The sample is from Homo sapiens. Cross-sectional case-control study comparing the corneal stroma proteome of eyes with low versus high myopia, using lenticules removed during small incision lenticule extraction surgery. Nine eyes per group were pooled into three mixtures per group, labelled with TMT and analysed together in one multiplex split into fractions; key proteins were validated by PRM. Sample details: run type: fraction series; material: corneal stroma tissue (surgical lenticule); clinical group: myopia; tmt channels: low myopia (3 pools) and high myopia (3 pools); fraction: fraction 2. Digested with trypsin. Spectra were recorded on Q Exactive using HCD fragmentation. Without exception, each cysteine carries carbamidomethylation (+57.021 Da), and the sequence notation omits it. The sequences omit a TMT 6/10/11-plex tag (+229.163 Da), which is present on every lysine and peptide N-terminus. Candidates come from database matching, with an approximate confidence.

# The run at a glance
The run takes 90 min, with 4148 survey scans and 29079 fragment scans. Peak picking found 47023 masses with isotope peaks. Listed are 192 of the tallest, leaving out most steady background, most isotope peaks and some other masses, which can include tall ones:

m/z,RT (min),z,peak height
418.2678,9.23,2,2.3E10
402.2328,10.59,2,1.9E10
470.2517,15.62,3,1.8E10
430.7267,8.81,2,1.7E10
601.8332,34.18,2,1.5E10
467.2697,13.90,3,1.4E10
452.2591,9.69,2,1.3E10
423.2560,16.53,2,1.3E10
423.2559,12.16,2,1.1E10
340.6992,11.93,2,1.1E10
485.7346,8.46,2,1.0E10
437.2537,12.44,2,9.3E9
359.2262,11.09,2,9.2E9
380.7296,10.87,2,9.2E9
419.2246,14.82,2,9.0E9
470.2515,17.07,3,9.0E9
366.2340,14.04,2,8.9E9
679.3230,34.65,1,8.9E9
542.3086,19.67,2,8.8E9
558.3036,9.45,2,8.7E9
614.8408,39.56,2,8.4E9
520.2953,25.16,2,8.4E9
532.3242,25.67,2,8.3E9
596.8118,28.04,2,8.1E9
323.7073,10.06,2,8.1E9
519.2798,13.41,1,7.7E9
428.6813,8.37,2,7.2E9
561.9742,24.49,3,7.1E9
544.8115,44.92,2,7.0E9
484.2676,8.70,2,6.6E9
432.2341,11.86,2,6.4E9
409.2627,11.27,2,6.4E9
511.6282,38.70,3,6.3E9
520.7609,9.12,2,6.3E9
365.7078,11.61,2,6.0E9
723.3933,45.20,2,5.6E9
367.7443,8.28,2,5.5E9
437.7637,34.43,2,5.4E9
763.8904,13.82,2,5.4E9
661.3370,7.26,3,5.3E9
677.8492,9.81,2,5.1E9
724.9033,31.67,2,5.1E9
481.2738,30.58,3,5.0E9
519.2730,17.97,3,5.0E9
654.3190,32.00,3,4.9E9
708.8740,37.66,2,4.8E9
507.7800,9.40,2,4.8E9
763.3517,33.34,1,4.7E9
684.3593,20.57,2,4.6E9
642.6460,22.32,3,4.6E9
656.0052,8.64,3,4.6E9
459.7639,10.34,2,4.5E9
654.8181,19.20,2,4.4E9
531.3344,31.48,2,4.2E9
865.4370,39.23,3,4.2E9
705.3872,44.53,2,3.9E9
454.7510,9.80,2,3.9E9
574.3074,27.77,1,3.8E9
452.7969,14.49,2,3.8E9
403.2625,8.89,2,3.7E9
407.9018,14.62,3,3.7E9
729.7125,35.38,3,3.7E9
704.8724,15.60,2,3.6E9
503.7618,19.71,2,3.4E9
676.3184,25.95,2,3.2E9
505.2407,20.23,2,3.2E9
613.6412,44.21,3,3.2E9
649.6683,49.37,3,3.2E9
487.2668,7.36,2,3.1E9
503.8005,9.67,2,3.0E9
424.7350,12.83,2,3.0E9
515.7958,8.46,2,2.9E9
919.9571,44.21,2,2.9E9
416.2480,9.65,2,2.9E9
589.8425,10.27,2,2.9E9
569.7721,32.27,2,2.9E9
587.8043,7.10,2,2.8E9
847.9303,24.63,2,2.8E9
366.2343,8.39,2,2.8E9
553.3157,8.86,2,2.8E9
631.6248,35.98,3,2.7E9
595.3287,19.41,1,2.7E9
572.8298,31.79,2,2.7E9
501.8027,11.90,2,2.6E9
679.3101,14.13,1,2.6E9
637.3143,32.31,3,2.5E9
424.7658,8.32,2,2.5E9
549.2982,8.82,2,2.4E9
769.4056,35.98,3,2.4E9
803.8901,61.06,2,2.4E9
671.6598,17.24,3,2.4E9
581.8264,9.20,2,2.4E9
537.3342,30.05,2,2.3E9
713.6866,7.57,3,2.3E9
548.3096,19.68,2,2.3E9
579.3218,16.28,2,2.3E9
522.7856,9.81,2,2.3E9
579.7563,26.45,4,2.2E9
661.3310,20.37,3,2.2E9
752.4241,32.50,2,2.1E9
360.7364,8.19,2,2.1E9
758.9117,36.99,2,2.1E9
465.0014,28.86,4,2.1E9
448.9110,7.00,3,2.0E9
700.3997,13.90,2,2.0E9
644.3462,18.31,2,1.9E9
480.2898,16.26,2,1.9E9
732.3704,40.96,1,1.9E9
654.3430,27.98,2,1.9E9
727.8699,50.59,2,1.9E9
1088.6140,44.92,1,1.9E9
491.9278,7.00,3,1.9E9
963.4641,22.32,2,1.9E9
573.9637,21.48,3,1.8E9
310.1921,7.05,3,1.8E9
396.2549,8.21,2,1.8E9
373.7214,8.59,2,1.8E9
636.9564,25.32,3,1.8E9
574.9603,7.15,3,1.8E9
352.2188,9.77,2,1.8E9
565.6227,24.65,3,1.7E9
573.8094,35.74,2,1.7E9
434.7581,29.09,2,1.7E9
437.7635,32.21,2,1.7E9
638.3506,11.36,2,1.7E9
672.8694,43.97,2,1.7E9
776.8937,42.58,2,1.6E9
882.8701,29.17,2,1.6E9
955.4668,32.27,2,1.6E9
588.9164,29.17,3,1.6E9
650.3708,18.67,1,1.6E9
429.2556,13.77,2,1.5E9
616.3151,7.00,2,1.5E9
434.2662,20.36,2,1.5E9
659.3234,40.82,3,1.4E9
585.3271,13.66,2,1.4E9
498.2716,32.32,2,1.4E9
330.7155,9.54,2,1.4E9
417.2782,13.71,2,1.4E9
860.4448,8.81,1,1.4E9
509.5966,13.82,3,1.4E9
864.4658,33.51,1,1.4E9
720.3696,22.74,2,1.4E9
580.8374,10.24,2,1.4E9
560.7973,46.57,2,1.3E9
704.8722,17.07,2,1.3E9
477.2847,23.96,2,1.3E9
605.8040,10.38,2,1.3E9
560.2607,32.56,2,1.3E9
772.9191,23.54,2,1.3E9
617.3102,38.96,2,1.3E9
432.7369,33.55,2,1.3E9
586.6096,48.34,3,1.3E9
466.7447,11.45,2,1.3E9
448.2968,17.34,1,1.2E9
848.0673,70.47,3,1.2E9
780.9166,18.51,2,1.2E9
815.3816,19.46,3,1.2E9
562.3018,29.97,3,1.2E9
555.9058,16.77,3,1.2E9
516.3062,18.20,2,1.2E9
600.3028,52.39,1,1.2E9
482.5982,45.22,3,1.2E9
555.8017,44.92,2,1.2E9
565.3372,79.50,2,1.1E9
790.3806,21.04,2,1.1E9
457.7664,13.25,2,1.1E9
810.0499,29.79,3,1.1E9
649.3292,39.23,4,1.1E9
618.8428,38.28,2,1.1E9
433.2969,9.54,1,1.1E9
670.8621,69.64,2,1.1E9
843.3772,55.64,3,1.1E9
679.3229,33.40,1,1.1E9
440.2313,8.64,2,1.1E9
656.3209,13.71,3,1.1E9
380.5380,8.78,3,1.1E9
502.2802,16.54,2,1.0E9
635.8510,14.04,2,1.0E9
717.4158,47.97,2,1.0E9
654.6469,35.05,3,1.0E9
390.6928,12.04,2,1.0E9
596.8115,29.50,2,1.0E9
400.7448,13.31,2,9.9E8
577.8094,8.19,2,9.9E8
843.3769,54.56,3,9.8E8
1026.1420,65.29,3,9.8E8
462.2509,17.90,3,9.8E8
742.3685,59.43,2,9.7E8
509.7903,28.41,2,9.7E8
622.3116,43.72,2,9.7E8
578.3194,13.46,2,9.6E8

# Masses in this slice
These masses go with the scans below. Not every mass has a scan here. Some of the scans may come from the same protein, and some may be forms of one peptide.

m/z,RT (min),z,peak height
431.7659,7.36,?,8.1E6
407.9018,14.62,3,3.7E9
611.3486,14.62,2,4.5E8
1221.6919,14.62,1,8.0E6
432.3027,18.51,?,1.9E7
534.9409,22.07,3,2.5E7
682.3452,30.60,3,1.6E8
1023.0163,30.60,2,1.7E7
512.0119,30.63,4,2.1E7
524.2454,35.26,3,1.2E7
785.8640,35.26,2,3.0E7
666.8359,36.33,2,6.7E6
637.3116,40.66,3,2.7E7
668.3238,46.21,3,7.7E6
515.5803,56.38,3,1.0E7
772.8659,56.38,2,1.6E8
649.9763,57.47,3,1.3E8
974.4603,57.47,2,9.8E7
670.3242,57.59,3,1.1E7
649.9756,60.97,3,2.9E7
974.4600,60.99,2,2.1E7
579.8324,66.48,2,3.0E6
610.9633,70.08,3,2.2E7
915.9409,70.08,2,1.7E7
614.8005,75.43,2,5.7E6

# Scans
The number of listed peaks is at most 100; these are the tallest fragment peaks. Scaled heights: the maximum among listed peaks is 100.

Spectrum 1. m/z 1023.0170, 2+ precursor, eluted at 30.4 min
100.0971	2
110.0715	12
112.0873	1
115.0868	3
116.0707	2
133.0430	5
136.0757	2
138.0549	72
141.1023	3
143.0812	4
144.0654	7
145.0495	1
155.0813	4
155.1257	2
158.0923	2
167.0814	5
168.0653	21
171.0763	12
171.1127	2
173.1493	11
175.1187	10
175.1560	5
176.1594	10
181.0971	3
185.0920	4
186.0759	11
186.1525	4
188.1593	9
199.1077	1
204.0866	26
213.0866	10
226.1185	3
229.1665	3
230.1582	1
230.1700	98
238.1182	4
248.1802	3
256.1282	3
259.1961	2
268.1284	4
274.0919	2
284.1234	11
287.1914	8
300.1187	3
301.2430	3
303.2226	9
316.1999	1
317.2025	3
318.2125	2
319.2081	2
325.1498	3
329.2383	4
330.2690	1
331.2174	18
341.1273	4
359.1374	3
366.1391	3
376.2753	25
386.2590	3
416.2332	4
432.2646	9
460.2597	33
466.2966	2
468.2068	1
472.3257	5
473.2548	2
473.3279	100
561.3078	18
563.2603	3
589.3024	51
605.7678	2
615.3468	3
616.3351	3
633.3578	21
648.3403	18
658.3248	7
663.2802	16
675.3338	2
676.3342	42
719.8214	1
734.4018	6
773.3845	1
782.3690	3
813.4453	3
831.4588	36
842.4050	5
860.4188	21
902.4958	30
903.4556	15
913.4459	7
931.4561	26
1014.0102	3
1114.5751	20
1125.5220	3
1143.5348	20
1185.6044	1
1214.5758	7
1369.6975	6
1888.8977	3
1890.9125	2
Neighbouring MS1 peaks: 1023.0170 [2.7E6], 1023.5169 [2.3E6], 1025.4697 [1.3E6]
Fragment matches: {"133.0430": "Imm-C(cam)", "167.0814": "internal SP-H2O", "171.1127": "internal PT-CO", "181.0971": "internal PT-H2O", "185.0920": "internal SP", "199.1077": "internal PT", "213.0866": "internal PD", "230.1700": "cleaved tag", "238.1182": "internal PSA-H2O", "256.1282": "internal PSA", "284.1234": "internal APD", "303.2226": "a_1", "331.2174": "b_1", "341.1273": "internal PTC-H2O", "359.1374": "internal PTC", "376.2753": "y_1", "432.2646": "a_2", "460.2597": "b_2", "468.2068": "internal PSAPD", "473.3279": "y_2", "561.3078": "a_3", "589.3024": "b_3", "615.3468": "y_3-H2O", "616.3351": "y_3-NH3", "633.3578": "y_3", "648.3403": "a_4", "658.3248": "b_4-H2O", "676.3342": "b_4", "734.4018": "y_4", "773.3845": "b_5", "813.4453": "y_5-H2O", "831.4588": "y_5", "842.4050": "b_6-H2O", "860.4188": "b_6", "902.4958": "y_6", "903.4556": "a_7", "913.4459": "b_7-H2O", "931.4561": "b_7", "1014.0102": "precursor-H2O++", "1114.5751": "y_8", "1125.5220": "b_9-H2O", "1143.5348": "b_9", "1185.6044": "y_9", "1214.5758": "b_10", "1369.6975": "y_11"}
Possible identities:
1. TEESPSAPDAPTCPK - 0.99

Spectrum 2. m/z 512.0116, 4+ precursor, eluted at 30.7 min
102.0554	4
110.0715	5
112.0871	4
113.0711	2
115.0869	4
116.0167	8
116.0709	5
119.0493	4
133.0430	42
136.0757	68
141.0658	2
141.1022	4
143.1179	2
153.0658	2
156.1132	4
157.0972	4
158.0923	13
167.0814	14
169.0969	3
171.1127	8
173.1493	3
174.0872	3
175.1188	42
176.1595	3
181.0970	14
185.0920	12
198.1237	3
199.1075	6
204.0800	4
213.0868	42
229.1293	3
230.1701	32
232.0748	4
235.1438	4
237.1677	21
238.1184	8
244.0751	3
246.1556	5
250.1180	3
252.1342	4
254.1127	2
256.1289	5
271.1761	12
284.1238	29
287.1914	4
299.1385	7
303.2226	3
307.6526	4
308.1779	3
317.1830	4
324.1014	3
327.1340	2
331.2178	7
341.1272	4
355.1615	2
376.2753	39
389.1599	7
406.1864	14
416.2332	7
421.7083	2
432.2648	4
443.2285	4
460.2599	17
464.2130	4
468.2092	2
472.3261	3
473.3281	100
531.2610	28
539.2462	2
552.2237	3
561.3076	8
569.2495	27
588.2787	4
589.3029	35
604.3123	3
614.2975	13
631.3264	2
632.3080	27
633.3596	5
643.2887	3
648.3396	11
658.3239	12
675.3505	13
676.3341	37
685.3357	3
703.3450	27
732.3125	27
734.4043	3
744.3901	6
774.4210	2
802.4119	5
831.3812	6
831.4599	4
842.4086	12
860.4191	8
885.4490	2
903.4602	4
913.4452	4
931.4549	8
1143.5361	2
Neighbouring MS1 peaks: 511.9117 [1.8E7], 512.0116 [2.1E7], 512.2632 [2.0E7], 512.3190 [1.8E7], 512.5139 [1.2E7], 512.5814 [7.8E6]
Same neutral mass as scan 1, at another charge and at about the same time. Shared peaks include scan 1's b_6, b_7, b_9, y_1, y_2, y_3, y_4 and y_5.
Fragment matches: {"102.0554": "Imm-E", "133.0430": "Imm-C(cam)", "230.1701": "cleaved tag", "237.1677": "y_2++", "238.1184": "internal PSA-H2O", "256.1289": "internal PSA", "284.1238": "internal APD", "303.2226": "a_1", "317.1830": "y_3++", "331.2178": "b_1", "355.1615": "internal APDA", "376.2753": "y_1", "416.2332": "y_5++", "432.2648": "a_2", "460.2599": "b_2", "468.2092": "internal PSAPD", "473.3281": "y_2", "539.2462": "internal PSAPDA", "561.3076": "a_3", "589.3029": "b_3", "633.3596": "y_3", "648.3396": "a_4", "658.3239": "b_4-H2O", "676.3341": "b_4", "734.4043": "y_4", "831.4599": "y_5", "842.4086": "b_6-H2O", "860.4191": "b_6", "903.4602": "a_7", "913.4452": "b_7-H2O", "931.4549": "b_7", "1143.5361": "b_9"}
Possible identities:
1. TEESPSAPDAPTCPK - 0.99

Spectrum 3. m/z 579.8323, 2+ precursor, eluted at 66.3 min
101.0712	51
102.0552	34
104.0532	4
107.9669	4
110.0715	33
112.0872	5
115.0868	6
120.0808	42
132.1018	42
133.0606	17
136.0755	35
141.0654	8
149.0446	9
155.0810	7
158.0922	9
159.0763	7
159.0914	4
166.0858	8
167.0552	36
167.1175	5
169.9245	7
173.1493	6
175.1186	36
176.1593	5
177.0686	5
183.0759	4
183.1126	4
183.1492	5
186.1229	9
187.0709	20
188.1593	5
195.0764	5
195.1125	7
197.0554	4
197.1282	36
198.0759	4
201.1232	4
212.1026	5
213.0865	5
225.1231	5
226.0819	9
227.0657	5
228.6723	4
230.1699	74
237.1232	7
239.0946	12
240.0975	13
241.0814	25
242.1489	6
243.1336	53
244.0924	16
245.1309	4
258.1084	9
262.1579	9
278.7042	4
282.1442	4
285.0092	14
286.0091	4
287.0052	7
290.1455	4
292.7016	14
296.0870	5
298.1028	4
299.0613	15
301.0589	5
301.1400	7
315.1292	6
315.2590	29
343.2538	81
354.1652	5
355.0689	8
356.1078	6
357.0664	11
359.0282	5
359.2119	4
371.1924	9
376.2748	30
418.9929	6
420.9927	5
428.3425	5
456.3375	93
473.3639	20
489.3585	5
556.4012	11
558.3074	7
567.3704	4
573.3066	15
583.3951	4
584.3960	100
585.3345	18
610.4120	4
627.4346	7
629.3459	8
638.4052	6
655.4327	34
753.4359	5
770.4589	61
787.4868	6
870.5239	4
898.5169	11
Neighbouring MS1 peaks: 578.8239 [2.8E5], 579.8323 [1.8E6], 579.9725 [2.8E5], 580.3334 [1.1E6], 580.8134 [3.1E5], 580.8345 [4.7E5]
Fragment matches: {"101.0712": "Imm-Q", "102.0552": "Imm-E", "132.1018": "y_1", "230.1699": "cleaved tag", "243.1336": "y_2-H2O", "315.1292": "internal QAD", "315.2590": "a_1", "343.2538": "b_1", "371.1924": "y_3-H2O", "428.3425": "a_2", "456.3375": "b_2", "556.4012": "a_3", "567.3704": "b_3-NH3", "584.3960": "b_3", "627.4346": "a_4", "638.4052": "b_4-NH3", "655.4327": "b_4", "753.4359": "b_5-NH3", "770.4589": "b_5", "870.5239": "a_6", "898.5169": "b_6"}
Possible identities:
1. ILQADQEL - 0.98

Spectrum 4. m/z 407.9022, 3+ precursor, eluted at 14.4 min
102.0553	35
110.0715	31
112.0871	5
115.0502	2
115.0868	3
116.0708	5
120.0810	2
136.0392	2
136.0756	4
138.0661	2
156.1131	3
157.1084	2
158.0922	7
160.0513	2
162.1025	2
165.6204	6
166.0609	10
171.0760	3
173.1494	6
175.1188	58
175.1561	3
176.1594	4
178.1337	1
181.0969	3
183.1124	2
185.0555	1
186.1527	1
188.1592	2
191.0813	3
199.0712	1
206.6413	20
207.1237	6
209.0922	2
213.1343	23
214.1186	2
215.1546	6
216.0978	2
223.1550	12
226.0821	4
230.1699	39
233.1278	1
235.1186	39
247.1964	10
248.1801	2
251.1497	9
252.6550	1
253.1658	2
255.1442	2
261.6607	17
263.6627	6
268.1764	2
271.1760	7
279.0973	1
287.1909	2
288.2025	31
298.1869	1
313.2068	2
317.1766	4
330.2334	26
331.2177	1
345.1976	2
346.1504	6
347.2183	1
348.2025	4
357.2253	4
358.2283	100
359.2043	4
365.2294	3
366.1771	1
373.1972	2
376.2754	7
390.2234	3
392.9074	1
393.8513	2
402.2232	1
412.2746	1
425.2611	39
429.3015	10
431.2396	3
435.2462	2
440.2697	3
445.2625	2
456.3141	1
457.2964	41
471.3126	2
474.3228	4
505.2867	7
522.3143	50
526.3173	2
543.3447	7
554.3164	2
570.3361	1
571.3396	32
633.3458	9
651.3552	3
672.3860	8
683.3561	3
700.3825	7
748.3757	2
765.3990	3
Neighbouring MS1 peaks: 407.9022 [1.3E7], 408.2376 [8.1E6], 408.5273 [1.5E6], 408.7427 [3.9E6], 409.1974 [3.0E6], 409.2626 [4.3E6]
Fragment matches: {"102.0553": "Imm-E", "110.0715": "Imm-H", "112.0871": "Imm-R-NH3", "157.1084": "y_1-H2O", "158.0922": "y_1-NH3", "175.1188": "y_1", "207.1237": "internal PH-CO", "213.1343": "y_3++", "214.1186": "internal VN", "223.1550": "internal HI-CO", "230.1699": "cleaved tag", "235.1186": "internal PH", "251.1497": "internal HI", "261.6607": "y_4++", "271.1760": "y_2-NH3", "288.2025": "y_2", "317.1766": "y_5-H2O++", "330.2334": "a_1", "348.2025": "internal PHI", "358.2283": "b_1", "402.2232": "precursor-NH3+++", "425.2611": "y_3", "429.3015": "a_2", "440.2697": "b_2-NH3", "457.2964": "b_2", "505.2867": "y_4-NH3", "522.3143": "y_4", "543.3447": "a_3", "554.3164": "b_3-NH3", "571.3396": "b_3", "633.3458": "y_5-H2O", "651.3552": "y_5", "672.3860": "a_4", "683.3561": "b_4-NH3", "700.3825": "b_4", "748.3757": "y_6-NH3", "765.3990": "y_6"}
Possible identities:
1. QVNEPHIR - 0.99

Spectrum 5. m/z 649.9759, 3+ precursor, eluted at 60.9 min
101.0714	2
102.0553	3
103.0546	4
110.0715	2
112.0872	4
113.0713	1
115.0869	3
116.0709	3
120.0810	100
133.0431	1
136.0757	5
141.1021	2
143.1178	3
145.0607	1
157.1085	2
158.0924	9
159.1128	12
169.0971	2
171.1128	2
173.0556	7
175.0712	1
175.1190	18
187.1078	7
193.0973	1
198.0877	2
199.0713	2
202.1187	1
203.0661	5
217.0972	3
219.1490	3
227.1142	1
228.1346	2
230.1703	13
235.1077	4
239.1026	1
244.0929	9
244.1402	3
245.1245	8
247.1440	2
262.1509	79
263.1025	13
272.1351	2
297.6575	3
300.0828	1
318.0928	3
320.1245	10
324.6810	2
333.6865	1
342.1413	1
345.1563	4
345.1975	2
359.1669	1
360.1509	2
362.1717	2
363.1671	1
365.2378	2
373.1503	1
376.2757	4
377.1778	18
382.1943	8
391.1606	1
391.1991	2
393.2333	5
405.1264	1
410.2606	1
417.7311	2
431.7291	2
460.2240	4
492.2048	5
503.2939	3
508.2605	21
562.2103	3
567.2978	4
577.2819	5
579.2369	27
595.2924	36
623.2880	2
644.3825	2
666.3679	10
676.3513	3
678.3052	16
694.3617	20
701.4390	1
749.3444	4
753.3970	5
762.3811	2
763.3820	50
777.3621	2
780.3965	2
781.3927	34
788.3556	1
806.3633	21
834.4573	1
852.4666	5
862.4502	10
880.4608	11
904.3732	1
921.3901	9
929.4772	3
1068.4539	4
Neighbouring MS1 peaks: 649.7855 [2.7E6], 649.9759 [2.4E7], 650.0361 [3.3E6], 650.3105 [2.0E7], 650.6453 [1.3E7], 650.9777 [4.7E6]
Fragment matches: {"112.0872": "Imm-R-NH3", "120.0810": "Imm-F", "136.0757": "Imm-Y", "143.1178": "internal AV-CO", "145.0607": "internal N(deam)G-CO", "157.1085": "y_1-H2O", "158.0924": "y_1-NH3", "159.1128": "internal SV-CO", "169.0971": "internal SV-H2O", "171.1128": "internal AV", "173.0556": "internal N(deam)G", "175.0712": "internal DS-CO", "175.1190": "y_1", "187.1078": "internal SV", "203.0661": "internal DS", "219.1490": "internal VF-CO", "228.1346": "internal GAV", "230.1703": "cleaved tag", "235.1077": "internal FN(deam)-CO", "244.0929": "internal N(deam)GA", "244.1402": "y_2-H2O", "245.1245": "y_2-NH3", "247.1440": "internal VF", "262.1509": "y_2", "263.1025": "internal FN(deam)", "300.0828": "internal SDD-H2O", "318.0928": "internal SDD", "320.1245": "internal FN(deam)G", "359.1669": "y_3-H2O", "360.1509": "y_3-NH3", "362.1717": "internal VFN(deam)", "365.2378": "a_1", "377.1778": "y_3", "391.1606": "internal FN(deam)GA", "393.2333": "b_1", "405.1264": "internal SDDS", "492.2048": "y_4", "508.2605": "b_2", "562.2103": "y_5-NH3", "567.2978": "a_3", "577.2819": "b_3-H2O", "579.2369": "y_5", "595.2924": "b_3", "666.3679": "a_4", "676.3513": "b_4-H2O", "678.3052": "y_6", "694.3617": "b_4", "749.3444": "y_7", "753.3970": "a_5", "763.3820": "b_5-H2O", "781.3927": "b_5", "788.3556": "y_8-H2O", "806.3633": "y_8", "852.4666": "a_6", "862.4502": "b_6-H2O", "880.4608": "b_6", "921.3901": "y_9", "1068.4539": "y_10"}
Possible identities:
1. YDSVSVFN(deam)GAVSDDSR - 0.99

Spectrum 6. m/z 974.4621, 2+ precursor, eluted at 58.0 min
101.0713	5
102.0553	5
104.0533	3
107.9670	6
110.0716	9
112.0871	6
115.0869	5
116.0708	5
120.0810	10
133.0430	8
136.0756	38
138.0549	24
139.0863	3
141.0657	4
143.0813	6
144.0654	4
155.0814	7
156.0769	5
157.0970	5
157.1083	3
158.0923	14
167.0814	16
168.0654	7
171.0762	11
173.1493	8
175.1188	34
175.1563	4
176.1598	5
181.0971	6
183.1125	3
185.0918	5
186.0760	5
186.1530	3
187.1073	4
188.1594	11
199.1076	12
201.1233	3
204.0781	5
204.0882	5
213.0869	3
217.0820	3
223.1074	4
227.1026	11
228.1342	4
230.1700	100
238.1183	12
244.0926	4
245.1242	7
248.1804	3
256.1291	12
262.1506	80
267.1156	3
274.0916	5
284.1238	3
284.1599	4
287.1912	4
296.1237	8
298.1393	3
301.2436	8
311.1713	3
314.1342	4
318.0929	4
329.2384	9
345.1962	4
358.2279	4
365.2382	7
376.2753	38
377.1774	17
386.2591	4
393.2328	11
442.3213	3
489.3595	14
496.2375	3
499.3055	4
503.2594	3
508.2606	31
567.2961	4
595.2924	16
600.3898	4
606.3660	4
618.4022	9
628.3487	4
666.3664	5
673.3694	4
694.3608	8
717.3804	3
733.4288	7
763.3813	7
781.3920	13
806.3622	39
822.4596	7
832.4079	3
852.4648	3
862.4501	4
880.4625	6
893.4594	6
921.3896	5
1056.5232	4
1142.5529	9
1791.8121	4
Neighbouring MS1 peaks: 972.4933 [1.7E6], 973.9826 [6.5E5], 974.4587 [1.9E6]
Same neutral mass as scan 5, in a different charge state, but 3 min earlier. Shared peaks include scan 5's b_4, b_5, b_6, y_1, y_2, y_3, y_8 and y_9.
Fragment matches: {"112.0871": "Imm-R-NH3", "120.0810": "Imm-F", "136.0756": "Imm-Y", "157.1083": "y_1-H2O", "158.0923": "y_1-NH3", "175.1188": "y_1", "228.1342": "internal GAV", "230.1700": "cleaved tag", "244.0926": "internal N(deam)GA", "245.1242": "y_2-NH3", "262.1506": "y_2", "318.0929": "internal SDD", "365.2382": "a_1", "377.1774": "y_3", "393.2328": "b_1", "508.2606": "b_2", "567.2961": "a_3", "595.2924": "b_3", "666.3664": "a_4", "694.3608": "b_4", "763.3813": "b_5-H2O", "781.3920": "b_5", "806.3622": "y_8", "852.4648": "a_6", "862.4501": "b_6-H2O", "880.4625": "b_6", "921.3896": "y_9", "1142.5529": "b_8"}
Possible identities:
1. YDSVSVFN(deam)GAVSDDSR - 0.99

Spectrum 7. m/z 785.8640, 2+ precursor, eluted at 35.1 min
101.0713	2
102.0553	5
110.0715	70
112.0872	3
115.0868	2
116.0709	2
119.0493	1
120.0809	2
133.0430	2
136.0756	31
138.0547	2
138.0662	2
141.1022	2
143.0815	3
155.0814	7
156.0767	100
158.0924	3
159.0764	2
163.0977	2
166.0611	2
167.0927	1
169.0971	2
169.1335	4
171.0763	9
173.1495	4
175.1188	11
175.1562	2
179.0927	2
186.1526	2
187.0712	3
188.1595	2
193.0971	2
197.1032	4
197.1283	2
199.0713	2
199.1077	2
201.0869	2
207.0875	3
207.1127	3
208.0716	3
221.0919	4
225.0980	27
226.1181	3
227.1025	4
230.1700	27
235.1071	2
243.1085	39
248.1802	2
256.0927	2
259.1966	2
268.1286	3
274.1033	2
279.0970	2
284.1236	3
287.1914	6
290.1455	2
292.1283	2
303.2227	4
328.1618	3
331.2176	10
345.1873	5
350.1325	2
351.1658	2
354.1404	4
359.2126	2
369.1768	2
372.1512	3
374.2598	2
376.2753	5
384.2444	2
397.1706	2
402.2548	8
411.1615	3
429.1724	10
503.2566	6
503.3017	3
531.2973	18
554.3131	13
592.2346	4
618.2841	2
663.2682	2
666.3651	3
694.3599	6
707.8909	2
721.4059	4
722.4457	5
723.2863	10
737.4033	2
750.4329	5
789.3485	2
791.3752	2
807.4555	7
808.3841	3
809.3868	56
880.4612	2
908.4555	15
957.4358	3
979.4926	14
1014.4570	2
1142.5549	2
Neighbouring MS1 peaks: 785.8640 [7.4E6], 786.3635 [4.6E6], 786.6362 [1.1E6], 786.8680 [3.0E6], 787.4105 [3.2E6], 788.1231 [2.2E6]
Fragment matches: {"102.0553": "Imm-E", "110.0715": "Imm-H", "136.0756": "Imm-Y", "138.0662": "y_1-H2O", "156.0767": "y_1", "159.0764": "internal GE-CO", "187.0712": "internal GE", "193.0971": "internal YG-CO", "201.0869": "internal AE", "207.1127": "internal AY-CO", "221.0919": "internal YG", "225.0980": "y_2-H2O", "230.1700": "cleaved tag", "235.1071": "internal AY", "243.1085": "y_2", "256.0927": "internal GES-H2O", "274.1033": "internal GES", "279.0970": "internal YD", "292.1283": "internal AYG", "303.2227": "a_1", "331.2176": "b_1", "350.1325": "internal YGE", "354.1404": "y_3-H2O", "372.1512": "y_3", "374.2598": "a_2", "384.2444": "b_2-H2O", "402.2548": "b_2", "411.1615": "y_4-H2O", "429.1724": "y_4", "503.3017": "a_3", "531.2973": "b_3", "592.2346": "y_5", "663.2682": "y_6", "666.3651": "a_4", "694.3599": "b_4", "791.3752": "b_5-H2O", "809.3868": "b_5", "880.4612": "a_6", "908.4555": "b_6", "979.4926": "b_7", "1142.5549": "b_8"}
Possible identities:
1. TAEYDVAYGESH - 0.99

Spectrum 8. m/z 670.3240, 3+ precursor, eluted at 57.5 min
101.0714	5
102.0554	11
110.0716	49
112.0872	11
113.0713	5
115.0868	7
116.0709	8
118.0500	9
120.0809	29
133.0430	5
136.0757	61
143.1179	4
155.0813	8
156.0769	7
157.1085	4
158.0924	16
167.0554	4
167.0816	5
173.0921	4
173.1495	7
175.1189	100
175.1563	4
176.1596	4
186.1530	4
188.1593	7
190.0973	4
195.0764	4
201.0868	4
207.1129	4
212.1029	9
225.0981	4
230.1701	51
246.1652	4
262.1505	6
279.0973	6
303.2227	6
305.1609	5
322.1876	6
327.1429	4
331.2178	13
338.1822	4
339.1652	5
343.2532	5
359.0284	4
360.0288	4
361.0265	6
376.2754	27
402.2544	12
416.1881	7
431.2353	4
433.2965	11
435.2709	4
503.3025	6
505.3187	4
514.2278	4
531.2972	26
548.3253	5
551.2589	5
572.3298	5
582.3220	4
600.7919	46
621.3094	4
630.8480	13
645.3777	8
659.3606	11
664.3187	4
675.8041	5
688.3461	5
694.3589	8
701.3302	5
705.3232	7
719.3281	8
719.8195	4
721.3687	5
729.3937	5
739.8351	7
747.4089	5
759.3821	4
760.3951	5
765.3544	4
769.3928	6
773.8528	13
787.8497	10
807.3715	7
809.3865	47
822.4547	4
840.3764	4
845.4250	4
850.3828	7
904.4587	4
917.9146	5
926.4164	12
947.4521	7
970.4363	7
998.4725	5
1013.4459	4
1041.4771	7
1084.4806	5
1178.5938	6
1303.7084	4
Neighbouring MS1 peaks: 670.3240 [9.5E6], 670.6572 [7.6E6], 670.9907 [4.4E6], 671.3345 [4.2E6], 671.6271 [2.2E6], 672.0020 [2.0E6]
Relative to scan 7, the neutral mass is about 438.24 Da heavier. The peaks in common include scan 7's b_1, b_2, b_3, b_4 and b_5.
Fragment matches: {"102.0554": "Imm-E", "110.0716": "Imm-H", "112.0872": "Imm-R-NH3", "120.0809": "Imm-F", "136.0757": "Imm-Y", "157.1085": "y_1-H2O", "158.0924": "y_1-NH3", "173.0921": "internal AE-CO", "175.1189": "y_1", "201.0868": "internal AE", "225.0981": "internal SH", "230.1701": "cleaved tag", "279.0973": "internal YD", "303.2227": "a_1", "305.1609": "y_2-NH3", "322.1876": "y_2", "331.2178": "b_1", "338.1822": "internal SHL", "402.2544": "b_2", "435.2709": "y_3", "503.3025": "a_3", "531.2972": "b_3", "551.2589": "y_9++", "572.3298": "y_4", "600.7919": "y_10++", "659.3606": "y_5", "664.3187": "precursor-H2O+++", "694.3589": "b_4", "739.8351": "y_12++", "787.8497": "b_12++", "809.3865": "b_5", "850.3828": "y_7-NH3", "1013.4459": "y_8-NH3", "1084.4806": "y_9-NH3"}
Possible identities:
1. TAEYDVAYGESHLFR with a sodium ion in place of a proton (+21.982 Da); the site is not settled - 0.90

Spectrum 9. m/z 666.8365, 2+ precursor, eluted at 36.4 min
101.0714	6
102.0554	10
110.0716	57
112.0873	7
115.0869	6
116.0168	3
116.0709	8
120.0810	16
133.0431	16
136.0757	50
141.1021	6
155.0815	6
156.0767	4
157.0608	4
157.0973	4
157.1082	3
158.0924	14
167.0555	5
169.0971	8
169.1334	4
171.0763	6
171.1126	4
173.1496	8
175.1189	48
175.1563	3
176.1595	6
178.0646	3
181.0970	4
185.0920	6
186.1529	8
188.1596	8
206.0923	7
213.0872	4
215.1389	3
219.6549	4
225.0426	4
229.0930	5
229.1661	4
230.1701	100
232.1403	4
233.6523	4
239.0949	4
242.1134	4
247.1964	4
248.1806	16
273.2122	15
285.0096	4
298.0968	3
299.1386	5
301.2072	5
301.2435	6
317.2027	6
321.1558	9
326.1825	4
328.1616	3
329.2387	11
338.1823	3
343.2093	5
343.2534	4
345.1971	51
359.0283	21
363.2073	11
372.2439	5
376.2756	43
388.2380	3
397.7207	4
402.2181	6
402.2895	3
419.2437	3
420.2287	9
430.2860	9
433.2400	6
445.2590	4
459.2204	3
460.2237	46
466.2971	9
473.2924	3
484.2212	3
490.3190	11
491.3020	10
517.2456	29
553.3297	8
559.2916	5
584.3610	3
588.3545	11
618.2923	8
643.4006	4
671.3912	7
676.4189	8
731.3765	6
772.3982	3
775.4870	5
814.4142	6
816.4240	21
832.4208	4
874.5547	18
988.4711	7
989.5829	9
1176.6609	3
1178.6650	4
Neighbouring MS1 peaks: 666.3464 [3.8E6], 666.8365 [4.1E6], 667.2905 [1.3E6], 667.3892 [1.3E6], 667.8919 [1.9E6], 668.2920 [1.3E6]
Fragment matches: {"112.0873": "Imm-R-NH3", "136.0757": "Imm-Y", "157.1082": "y_1-H2O", "158.0924": "y_1-NH3", "175.1189": "y_1", "230.1701": "cleaved tag", "317.2027": "a_1", "321.1558": "y_2-NH3", "338.1823": "y_2", "345.1971": "b_1", "402.2181": "b_2", "484.2212": "y_3-NH3", "517.2456": "b_3", "618.2923": "b_4", "731.3765": "b_5", "814.4142": "b_6-H2O", "816.4240": "y_6", "832.4208": "b_6", "988.4711": "y_8"}
Possible identities:
1. DGN(deam)TLTYYR - 0.99

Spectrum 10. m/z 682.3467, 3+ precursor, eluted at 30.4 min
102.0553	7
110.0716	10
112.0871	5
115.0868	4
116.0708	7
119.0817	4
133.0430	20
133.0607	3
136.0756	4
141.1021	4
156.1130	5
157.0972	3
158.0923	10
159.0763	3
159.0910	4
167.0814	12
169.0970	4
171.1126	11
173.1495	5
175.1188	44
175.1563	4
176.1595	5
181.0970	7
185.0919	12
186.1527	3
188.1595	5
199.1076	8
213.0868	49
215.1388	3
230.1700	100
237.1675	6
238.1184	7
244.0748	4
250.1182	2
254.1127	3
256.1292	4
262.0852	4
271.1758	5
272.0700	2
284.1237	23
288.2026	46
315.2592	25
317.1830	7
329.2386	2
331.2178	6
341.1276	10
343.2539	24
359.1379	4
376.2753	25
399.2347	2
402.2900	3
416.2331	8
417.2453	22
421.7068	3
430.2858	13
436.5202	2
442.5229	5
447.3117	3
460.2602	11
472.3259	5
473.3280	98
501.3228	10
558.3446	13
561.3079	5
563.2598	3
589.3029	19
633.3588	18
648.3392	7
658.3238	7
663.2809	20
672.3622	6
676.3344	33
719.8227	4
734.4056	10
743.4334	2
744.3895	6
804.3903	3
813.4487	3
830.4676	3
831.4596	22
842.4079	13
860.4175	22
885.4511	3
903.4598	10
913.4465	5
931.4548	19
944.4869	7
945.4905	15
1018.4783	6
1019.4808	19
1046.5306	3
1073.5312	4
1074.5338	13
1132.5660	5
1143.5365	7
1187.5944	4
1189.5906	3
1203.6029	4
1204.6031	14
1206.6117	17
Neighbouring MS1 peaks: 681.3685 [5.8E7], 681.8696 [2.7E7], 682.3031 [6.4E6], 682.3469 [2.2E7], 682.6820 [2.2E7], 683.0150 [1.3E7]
Same neutral mass as scan 2, in a different charge state and at about the same time. Shared peaks include that scan's y_1, y_2, y_2++, y_3, y_3++, y_4, y_5 and y_5++.
Fragment matches: {"102.0553": "Imm-E", "133.0430": "Imm-C(cam)", "230.1700": "cleaved tag", "237.1675": "y_2++", "238.1184": "internal PSA-H2O", "256.1292": "internal PSA", "284.1237": "internal APD", "317.1830": "y_3++", "331.2178": "b_1", "341.1276": "internal PTC-H2O", "359.1379": "internal PTC", "376.2753": "y_1", "416.2331": "y_5++", "460.2602": "b_2", "473.3280": "y_2", "561.3079": "a_3", "589.3029": "b_3", "633.3588": "y_3", "648.3392": "a_4", "658.3238": "b_4-H2O", "676.3344": "b_4", "734.4056": "y_4", "813.4487": "y_5-H2O", "831.4596": "y_5", "842.4079": "b_6-H2O", "860.4175": "b_6", "903.4598": "a_7", "913.4465": "b_7-H2O", "931.4548": "b_7", "1143.5365": "b_9"}
Possible identities:
1. TEESPSAPDAPTCPK - 0.99

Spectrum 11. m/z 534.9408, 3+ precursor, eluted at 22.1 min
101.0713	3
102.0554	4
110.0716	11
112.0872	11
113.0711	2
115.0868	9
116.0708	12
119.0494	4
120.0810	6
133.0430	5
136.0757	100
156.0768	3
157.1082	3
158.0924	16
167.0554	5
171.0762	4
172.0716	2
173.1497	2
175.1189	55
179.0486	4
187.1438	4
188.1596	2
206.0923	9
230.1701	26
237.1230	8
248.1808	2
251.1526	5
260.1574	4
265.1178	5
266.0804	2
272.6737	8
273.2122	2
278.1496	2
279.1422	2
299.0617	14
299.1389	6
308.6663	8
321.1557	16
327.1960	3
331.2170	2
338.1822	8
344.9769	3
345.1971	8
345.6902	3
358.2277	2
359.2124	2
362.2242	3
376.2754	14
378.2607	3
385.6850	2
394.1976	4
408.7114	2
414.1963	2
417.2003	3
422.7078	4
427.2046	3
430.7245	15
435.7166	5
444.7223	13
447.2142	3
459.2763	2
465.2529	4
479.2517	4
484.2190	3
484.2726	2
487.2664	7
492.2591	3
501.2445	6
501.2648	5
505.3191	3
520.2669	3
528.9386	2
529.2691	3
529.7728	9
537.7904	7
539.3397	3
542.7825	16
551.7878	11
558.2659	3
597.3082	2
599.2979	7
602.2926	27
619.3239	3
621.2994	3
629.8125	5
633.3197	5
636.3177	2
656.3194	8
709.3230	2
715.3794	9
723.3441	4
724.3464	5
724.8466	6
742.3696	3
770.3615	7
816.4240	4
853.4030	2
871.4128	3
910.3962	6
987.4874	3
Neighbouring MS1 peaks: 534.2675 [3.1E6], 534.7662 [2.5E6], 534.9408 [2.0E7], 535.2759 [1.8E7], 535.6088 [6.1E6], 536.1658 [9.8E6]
Compared with scan 9, the neutral mass is about 270.14 Da heavier. Shared peaks include scan 9's b_1, y_1, y_2 and y_6.
Fragment matches: {"112.0872": "Imm-R-NH3", "136.0757": "Imm-Y", "157.1082": "y_1-H2O", "158.0924": "y_1-NH3", "172.0716": "internal GN", "175.1189": "y_1", "230.1701": "cleaved tag", "237.1230": "internal TY-CO", "251.1526": "b_2++", "265.1178": "internal TY", "308.6663": "b_3++", "321.1557": "y_2-NH3", "338.1822": "y_2", "345.1971": "b_1", "385.6850": "b_5-NH3++", "394.1976": "b_5++", "408.7114": "y_6++", "435.7166": "b_6-H2O++", "444.7223": "b_6++", "479.2517": "internal TLTY", "484.2190": "y_3-NH3", "484.2726": "b_2-NH3", "492.2591": "b_7-H2O++", "501.2445": "y_3", "501.2648": "b_7++", "528.9386": "precursor-H2O+++", "529.2691": "precursor-NH3+++", "542.7825": "b_8-H2O++", "551.7878": "b_8++", "599.2979": "b_3-NH3", "602.2926": "y_4", "621.2994": "y_10-NH3++", "629.8125": "y_10++", "633.3197": "b_9++", "656.3194": "b_4-NH3", "715.3794": "y_5", "770.3615": "b_5-NH3", "816.4240": "y_6", "871.4128": "b_6-NH3", "987.4874": "y_8"}
Possible identities:
1. DRDGNTLTYYR - 0.99

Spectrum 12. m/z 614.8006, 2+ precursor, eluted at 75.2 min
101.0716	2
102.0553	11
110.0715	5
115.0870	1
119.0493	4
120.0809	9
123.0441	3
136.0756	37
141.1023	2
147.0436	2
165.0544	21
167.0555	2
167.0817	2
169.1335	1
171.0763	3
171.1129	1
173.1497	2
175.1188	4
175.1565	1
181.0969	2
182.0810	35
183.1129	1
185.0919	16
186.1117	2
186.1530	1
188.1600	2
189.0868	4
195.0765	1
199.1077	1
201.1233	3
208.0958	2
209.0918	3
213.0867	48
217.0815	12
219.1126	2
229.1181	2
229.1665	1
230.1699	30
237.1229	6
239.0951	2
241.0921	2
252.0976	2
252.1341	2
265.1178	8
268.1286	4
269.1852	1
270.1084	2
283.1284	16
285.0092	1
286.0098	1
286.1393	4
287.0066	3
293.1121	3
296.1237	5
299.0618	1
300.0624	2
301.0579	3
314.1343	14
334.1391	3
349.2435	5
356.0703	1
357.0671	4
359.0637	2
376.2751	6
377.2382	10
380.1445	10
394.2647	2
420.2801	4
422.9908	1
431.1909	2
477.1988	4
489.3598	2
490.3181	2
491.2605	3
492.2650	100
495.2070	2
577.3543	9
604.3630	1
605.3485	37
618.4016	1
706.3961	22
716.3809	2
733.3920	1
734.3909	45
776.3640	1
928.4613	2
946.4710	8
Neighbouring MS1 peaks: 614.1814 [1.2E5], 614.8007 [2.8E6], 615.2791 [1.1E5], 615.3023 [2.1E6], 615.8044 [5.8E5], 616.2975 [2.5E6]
Fragment matches: {"102.0553": "Imm-E", "120.0809": "Imm-F", "136.0756": "Imm-Y", "182.0810": "y_1", "185.0919": "internal PD-CO", "189.0868": "internal DT-CO", "201.1233": "internal DL-CO", "213.0867": "internal PD", "217.0815": "internal DT", "229.1181": "internal DL", "230.1699": "cleaved tag", "265.1178": "y_2-H2O", "283.1284": "y_2", "296.1237": "internal PDT-H2O", "314.1343": "internal PDT", "349.2435": "a_1", "377.2382": "b_1", "380.1445": "y_3-H2O", "477.1988": "y_4-H2O", "492.2650": "b_2", "495.2070": "y_4", "577.3543": "a_3", "605.3485": "b_3", "706.3961": "a_4", "716.3809": "b_4-H2O", "734.3909": "b_4", "928.4613": "b_6-H2O", "946.4710": "b_6"}
Possible identities:
1. FDLEPDTY - 0.99

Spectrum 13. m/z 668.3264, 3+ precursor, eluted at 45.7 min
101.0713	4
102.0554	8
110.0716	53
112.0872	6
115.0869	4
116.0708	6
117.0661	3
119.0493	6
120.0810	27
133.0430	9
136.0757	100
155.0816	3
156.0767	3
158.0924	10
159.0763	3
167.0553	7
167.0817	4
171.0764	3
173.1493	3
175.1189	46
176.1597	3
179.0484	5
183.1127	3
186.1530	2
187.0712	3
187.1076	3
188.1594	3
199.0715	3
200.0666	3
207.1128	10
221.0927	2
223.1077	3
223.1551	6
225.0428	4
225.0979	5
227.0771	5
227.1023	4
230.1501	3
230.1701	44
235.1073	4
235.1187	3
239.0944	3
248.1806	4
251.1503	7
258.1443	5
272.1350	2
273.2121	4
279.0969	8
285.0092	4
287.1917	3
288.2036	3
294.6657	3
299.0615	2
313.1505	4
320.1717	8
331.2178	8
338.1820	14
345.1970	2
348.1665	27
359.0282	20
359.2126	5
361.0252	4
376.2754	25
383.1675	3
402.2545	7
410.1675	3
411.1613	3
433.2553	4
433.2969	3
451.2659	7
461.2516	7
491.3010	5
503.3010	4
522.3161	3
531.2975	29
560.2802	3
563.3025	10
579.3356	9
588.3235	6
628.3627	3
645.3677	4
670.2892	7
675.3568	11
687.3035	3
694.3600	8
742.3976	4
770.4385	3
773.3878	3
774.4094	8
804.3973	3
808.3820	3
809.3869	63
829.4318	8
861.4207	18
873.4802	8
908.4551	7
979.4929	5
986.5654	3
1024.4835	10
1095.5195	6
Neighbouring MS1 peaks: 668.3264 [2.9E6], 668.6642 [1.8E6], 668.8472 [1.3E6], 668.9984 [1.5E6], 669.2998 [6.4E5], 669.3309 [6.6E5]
Fragment matches: none
Possible identities: no reliable match

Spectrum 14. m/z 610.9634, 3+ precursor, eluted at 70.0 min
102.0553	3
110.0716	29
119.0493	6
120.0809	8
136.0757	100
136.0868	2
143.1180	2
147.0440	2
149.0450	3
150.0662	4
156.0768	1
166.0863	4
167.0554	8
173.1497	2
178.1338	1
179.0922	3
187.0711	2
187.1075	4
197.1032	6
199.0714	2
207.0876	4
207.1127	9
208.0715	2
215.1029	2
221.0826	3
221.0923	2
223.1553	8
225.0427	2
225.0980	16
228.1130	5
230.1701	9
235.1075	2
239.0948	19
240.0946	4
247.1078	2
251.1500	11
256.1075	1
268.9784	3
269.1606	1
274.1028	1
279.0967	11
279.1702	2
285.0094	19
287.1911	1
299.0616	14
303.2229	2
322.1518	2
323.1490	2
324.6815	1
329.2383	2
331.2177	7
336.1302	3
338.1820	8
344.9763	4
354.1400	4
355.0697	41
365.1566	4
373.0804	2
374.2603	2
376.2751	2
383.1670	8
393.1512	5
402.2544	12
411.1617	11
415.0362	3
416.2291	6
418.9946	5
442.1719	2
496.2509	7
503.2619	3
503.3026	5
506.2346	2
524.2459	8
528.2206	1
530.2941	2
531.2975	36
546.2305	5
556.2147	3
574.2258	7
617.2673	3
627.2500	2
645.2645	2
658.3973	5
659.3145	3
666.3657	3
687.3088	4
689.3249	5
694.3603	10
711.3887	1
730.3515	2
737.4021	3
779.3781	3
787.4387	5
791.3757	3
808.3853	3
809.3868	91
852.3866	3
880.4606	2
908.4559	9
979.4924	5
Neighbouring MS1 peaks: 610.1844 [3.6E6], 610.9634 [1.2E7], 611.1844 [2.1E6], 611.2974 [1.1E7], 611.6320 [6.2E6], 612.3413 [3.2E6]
Relative to scan 7, the neutral mass is about 260.15 Da heavier. The peaks in common include that scan's b_1, b_2, b_3, b_4, b_5, b_6 and b_7. Shifted by that mass: scan 7's y_1 to 416.2291 (y_3 here), y_2 to 503.2619 (y_4 here), y_4 to 689.3249 (y_6 here), y_5 to 852.3866 (y_7 here).
Fragment matches: {"102.0553": "Imm-E", "110.0716": "Imm-H", "120.0809": "Imm-F", "136.0757": "Imm-Y", "166.0863": "y_1", "187.0711": "internal GE", "187.1075": "internal DV-CO", "197.1032": "internal SH-CO", "207.0876": "internal SH-H2O", "207.1127": "internal AY-CO", "215.1029": "internal DV", "221.0923": "internal YG", "223.1553": "internal HL-CO", "225.0980": "internal SH", "230.1701": "cleaved tag", "235.1075": "internal AY", "251.1500": "internal HL", "274.1028": "internal GES", "279.0967": "internal YD", "279.1702": "y_2", "303.2229": "a_1", "331.2177": "b_1", "336.1302": "internal ESH-H2O", "338.1820": "internal SHL", "354.1400": "internal ESH", "374.2603": "a_2", "402.2544": "b_2", "411.1617": "internal GESH", "416.2291": "y_3", "503.2619": "y_4", "503.3026": "a_3", "531.2975": "b_3", "666.3657": "a_4", "689.3249": "y_6", "694.3603": "b_4", "791.3757": "b_5-H2O", "809.3868": "b_5", "852.3866": "y_7", "880.4606": "a_6", "908.4559": "b_6", "979.4924": "b_7"}
Possible identities:
1. TAEYDVAYGESHLF - 0.99

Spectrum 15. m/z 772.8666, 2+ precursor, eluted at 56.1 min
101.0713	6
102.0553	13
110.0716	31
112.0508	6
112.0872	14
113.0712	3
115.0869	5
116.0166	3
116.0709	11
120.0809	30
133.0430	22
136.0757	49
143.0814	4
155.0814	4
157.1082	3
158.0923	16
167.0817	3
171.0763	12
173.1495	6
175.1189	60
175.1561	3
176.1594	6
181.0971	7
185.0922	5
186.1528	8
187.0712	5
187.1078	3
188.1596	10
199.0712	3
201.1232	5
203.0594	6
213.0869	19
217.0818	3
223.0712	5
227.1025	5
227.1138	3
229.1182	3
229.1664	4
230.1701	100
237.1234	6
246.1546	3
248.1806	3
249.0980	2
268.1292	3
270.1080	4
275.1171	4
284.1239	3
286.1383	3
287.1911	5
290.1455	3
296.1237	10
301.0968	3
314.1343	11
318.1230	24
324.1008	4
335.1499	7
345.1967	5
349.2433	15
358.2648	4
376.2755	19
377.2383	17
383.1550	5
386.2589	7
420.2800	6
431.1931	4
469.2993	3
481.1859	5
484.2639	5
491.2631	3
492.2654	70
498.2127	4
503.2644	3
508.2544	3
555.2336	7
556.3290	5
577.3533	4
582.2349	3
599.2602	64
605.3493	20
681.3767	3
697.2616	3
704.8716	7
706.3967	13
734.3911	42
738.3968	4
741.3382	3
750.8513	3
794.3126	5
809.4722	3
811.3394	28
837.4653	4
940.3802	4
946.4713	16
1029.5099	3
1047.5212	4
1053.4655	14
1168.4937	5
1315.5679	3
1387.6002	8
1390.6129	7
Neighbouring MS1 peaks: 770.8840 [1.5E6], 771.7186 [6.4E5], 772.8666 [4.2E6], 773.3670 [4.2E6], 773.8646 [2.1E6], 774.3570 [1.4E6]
Relative to scan 12, the neutral mass is about 316.13 Da heavier. Recurring here: that scan's b_1, b_2, b_3, b_4 and b_6. Shifted by that mass: that scan's y_1 to 498.2127 (y_3 here), y_2 to 599.2602 (y_4 here), y_4 to 811.3394 (y_6 here).
Fragment matches: {"102.0553": "Imm-E", "112.0872": "Imm-R-NH3", "120.0809": "Imm-F", "133.0430": "Imm-C(cam)", "136.0757": "Imm-Y", "157.1082": "y_1-H2O", "158.0923": "y_1-NH3", "175.1189": "y_1", "185.0922": "internal PD-CO", "199.0712": "internal DT-H2O", "201.1232": "internal DL-CO", "213.0869": "internal PD", "217.0818": "internal DT", "227.1025": "internal EP", "229.1182": "internal DL", "230.1701": "cleaved tag", "296.1237": "internal PDT-H2O", "314.1343": "internal PDT", "318.1230": "y_2-NH3", "324.1008": "internal YC", "335.1499": "y_2", "349.2433": "a_1", "377.2383": "b_1", "481.1859": "y_3-NH3", "492.2654": "b_2", "498.2127": "y_3", "577.3533": "a_3", "582.2349": "y_4-NH3", "599.2602": "y_4", "605.3493": "b_3", "697.2616": "y_5-NH3", "706.3967": "a_4", "734.3911": "b_4", "794.3126": "y_6-NH3", "811.3394": "y_6", "940.3802": "y_7", "946.4713": "b_6", "1029.5099": "b_7-H2O", "1047.5212": "b_7", "1053.4655": "y_8", "1168.4937": "y_9"}
Possible identities:
1. FDLEPDTYCR - 0.99

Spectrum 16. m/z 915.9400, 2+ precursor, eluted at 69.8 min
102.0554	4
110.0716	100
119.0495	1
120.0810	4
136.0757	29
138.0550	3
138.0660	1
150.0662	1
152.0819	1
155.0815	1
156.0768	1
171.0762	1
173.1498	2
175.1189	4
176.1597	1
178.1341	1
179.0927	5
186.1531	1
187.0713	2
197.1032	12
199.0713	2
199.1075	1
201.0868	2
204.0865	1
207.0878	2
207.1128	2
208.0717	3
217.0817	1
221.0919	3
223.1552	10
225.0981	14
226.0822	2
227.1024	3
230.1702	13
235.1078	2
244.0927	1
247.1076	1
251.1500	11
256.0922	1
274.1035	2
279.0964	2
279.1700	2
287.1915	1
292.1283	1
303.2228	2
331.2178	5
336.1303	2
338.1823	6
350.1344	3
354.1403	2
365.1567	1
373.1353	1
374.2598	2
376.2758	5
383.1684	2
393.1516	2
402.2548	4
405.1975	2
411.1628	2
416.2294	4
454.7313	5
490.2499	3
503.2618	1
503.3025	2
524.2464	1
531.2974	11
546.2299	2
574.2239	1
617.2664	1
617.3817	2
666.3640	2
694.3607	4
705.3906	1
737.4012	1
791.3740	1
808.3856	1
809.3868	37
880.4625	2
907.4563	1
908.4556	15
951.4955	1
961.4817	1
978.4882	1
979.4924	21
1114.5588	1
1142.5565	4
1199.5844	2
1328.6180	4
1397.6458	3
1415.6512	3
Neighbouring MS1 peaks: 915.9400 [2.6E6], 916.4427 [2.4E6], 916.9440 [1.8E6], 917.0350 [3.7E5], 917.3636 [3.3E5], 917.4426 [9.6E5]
Same neutral mass as scan 14, at another charge and at about the same time. Shared peaks include scan 14's b_3, b_4, b_5, b_6, b_7, y_2, y_3 and y_4.
Fragment matches: {"102.0554": "Imm-E", "110.0716": "Imm-H", "120.0810": "Imm-F", "136.0757": "Imm-Y", "187.0713": "internal GE", "197.1032": "internal SH-CO", "199.0713": "internal ES-H2O", "201.0868": "internal AE", "207.0878": "internal SH-H2O", "207.1128": "internal AY-CO", "217.0817": "internal ES", "221.0919": "internal YG", "223.1552": "internal HL-CO", "225.0981": "internal SH", "230.1702": "cleaved tag", "235.1078": "internal AY", "251.1500": "internal HL", "256.0922": "internal GES-H2O", "274.1035": "internal GES", "279.0964": "internal YD", "279.1700": "y_2", "292.1283": "internal AYG", "303.2228": "a_1", "331.2178": "b_1", "336.1303": "internal ESH-H2O", "338.1823": "internal SHL", "350.1344": "internal YGE", "354.1403": "internal ESH", "374.2598": "a_2", "402.2548": "b_2", "411.1628": "internal GESH", "416.2294": "y_3", "503.2618": "y_4", "503.3025": "a_3", "531.2974": "b_3", "666.3640": "a_4", "694.3607": "b_4", "791.3740": "b_5-H2O", "809.3868": "b_5", "880.4625": "a_6", "908.4556": "b_6", "951.4955": "a_7", "961.4817": "b_7-H2O", "979.4924": "b_7", "1114.5588": "a_8", "1142.5565": "b_8", "1199.5844": "b_9", "1328.6180": "b_10", "1397.6458": "b_11-H2O", "1415.6512": "b_11"}
Possible identities:
1. TAEYDVAYGESHLF - 0.99

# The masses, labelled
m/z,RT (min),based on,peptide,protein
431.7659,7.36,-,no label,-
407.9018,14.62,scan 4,QVNEPHIR,COL6A1
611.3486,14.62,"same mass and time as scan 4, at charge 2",QVNEPHIR,COL6A1
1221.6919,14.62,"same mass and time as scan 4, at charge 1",QVNEPHIR,COL6A1
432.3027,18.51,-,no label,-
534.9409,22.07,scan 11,DRDGNTLTYYR,C9
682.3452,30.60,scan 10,TEESPSAPDAPTCPK,PCOLCE
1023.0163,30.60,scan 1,TEESPSAPDAPTCPK,PCOLCE
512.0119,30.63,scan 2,TEESPSAPDAPTCPK,PCOLCE
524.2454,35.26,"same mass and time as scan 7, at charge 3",TAEYDVAYGESH,COL6A1
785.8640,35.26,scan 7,TAEYDVAYGESH,COL6A1
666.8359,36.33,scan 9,DGN(deam)TLTYYR,C9
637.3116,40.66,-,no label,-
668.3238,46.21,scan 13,no label,-
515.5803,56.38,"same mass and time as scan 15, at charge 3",FDLEPDTYCR,PCOLCE
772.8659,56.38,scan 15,FDLEPDTYCR,PCOLCE
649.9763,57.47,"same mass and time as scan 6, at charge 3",YDSVSVFN(deam)GAVSDDSR,PCOLCE
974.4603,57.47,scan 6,YDSVSVFN(deam)GAVSDDSR,PCOLCE
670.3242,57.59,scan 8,"TAEYDVAYGESHLFR and a sodium ion in place of a proton (+21.982 Da), position not fixed by the fragments",COL6A1
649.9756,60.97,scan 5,YDSVSVFN(deam)GAVSDDSR,PCOLCE
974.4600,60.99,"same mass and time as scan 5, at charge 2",YDSVSVFN(deam)GAVSDDSR,PCOLCE
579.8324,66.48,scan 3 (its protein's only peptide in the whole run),ILQADQEL,APOL1 (rests on one peptide)
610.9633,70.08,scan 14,TAEYDVAYGESHLF,COL6A1
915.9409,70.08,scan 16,TAEYDVAYGESHLF,COL6A1
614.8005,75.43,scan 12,FDLEPDTY,PCOLCE

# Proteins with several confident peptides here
- Scans 1, 2, 5, 6, 10, 12 and 15: 4 peptides of Procollagen C-endopeptidase enhancer 1 (PCOLCE, Q15113). These scans cover residues 205-230 and 306-320 of its 449 residues.
- Scans 4, 7, 8, 14 and 16: 4 peptides of Collagen alpha-1(VI) chain (COL6A1, P12109). These scans cover residues 977-984 and 991-1005 of its 1028 residues.
- Scans 9 and 11: 2 peptides of Complement component C9 (C9, P02748). These scans cover residues 184-194 of its 559 residues.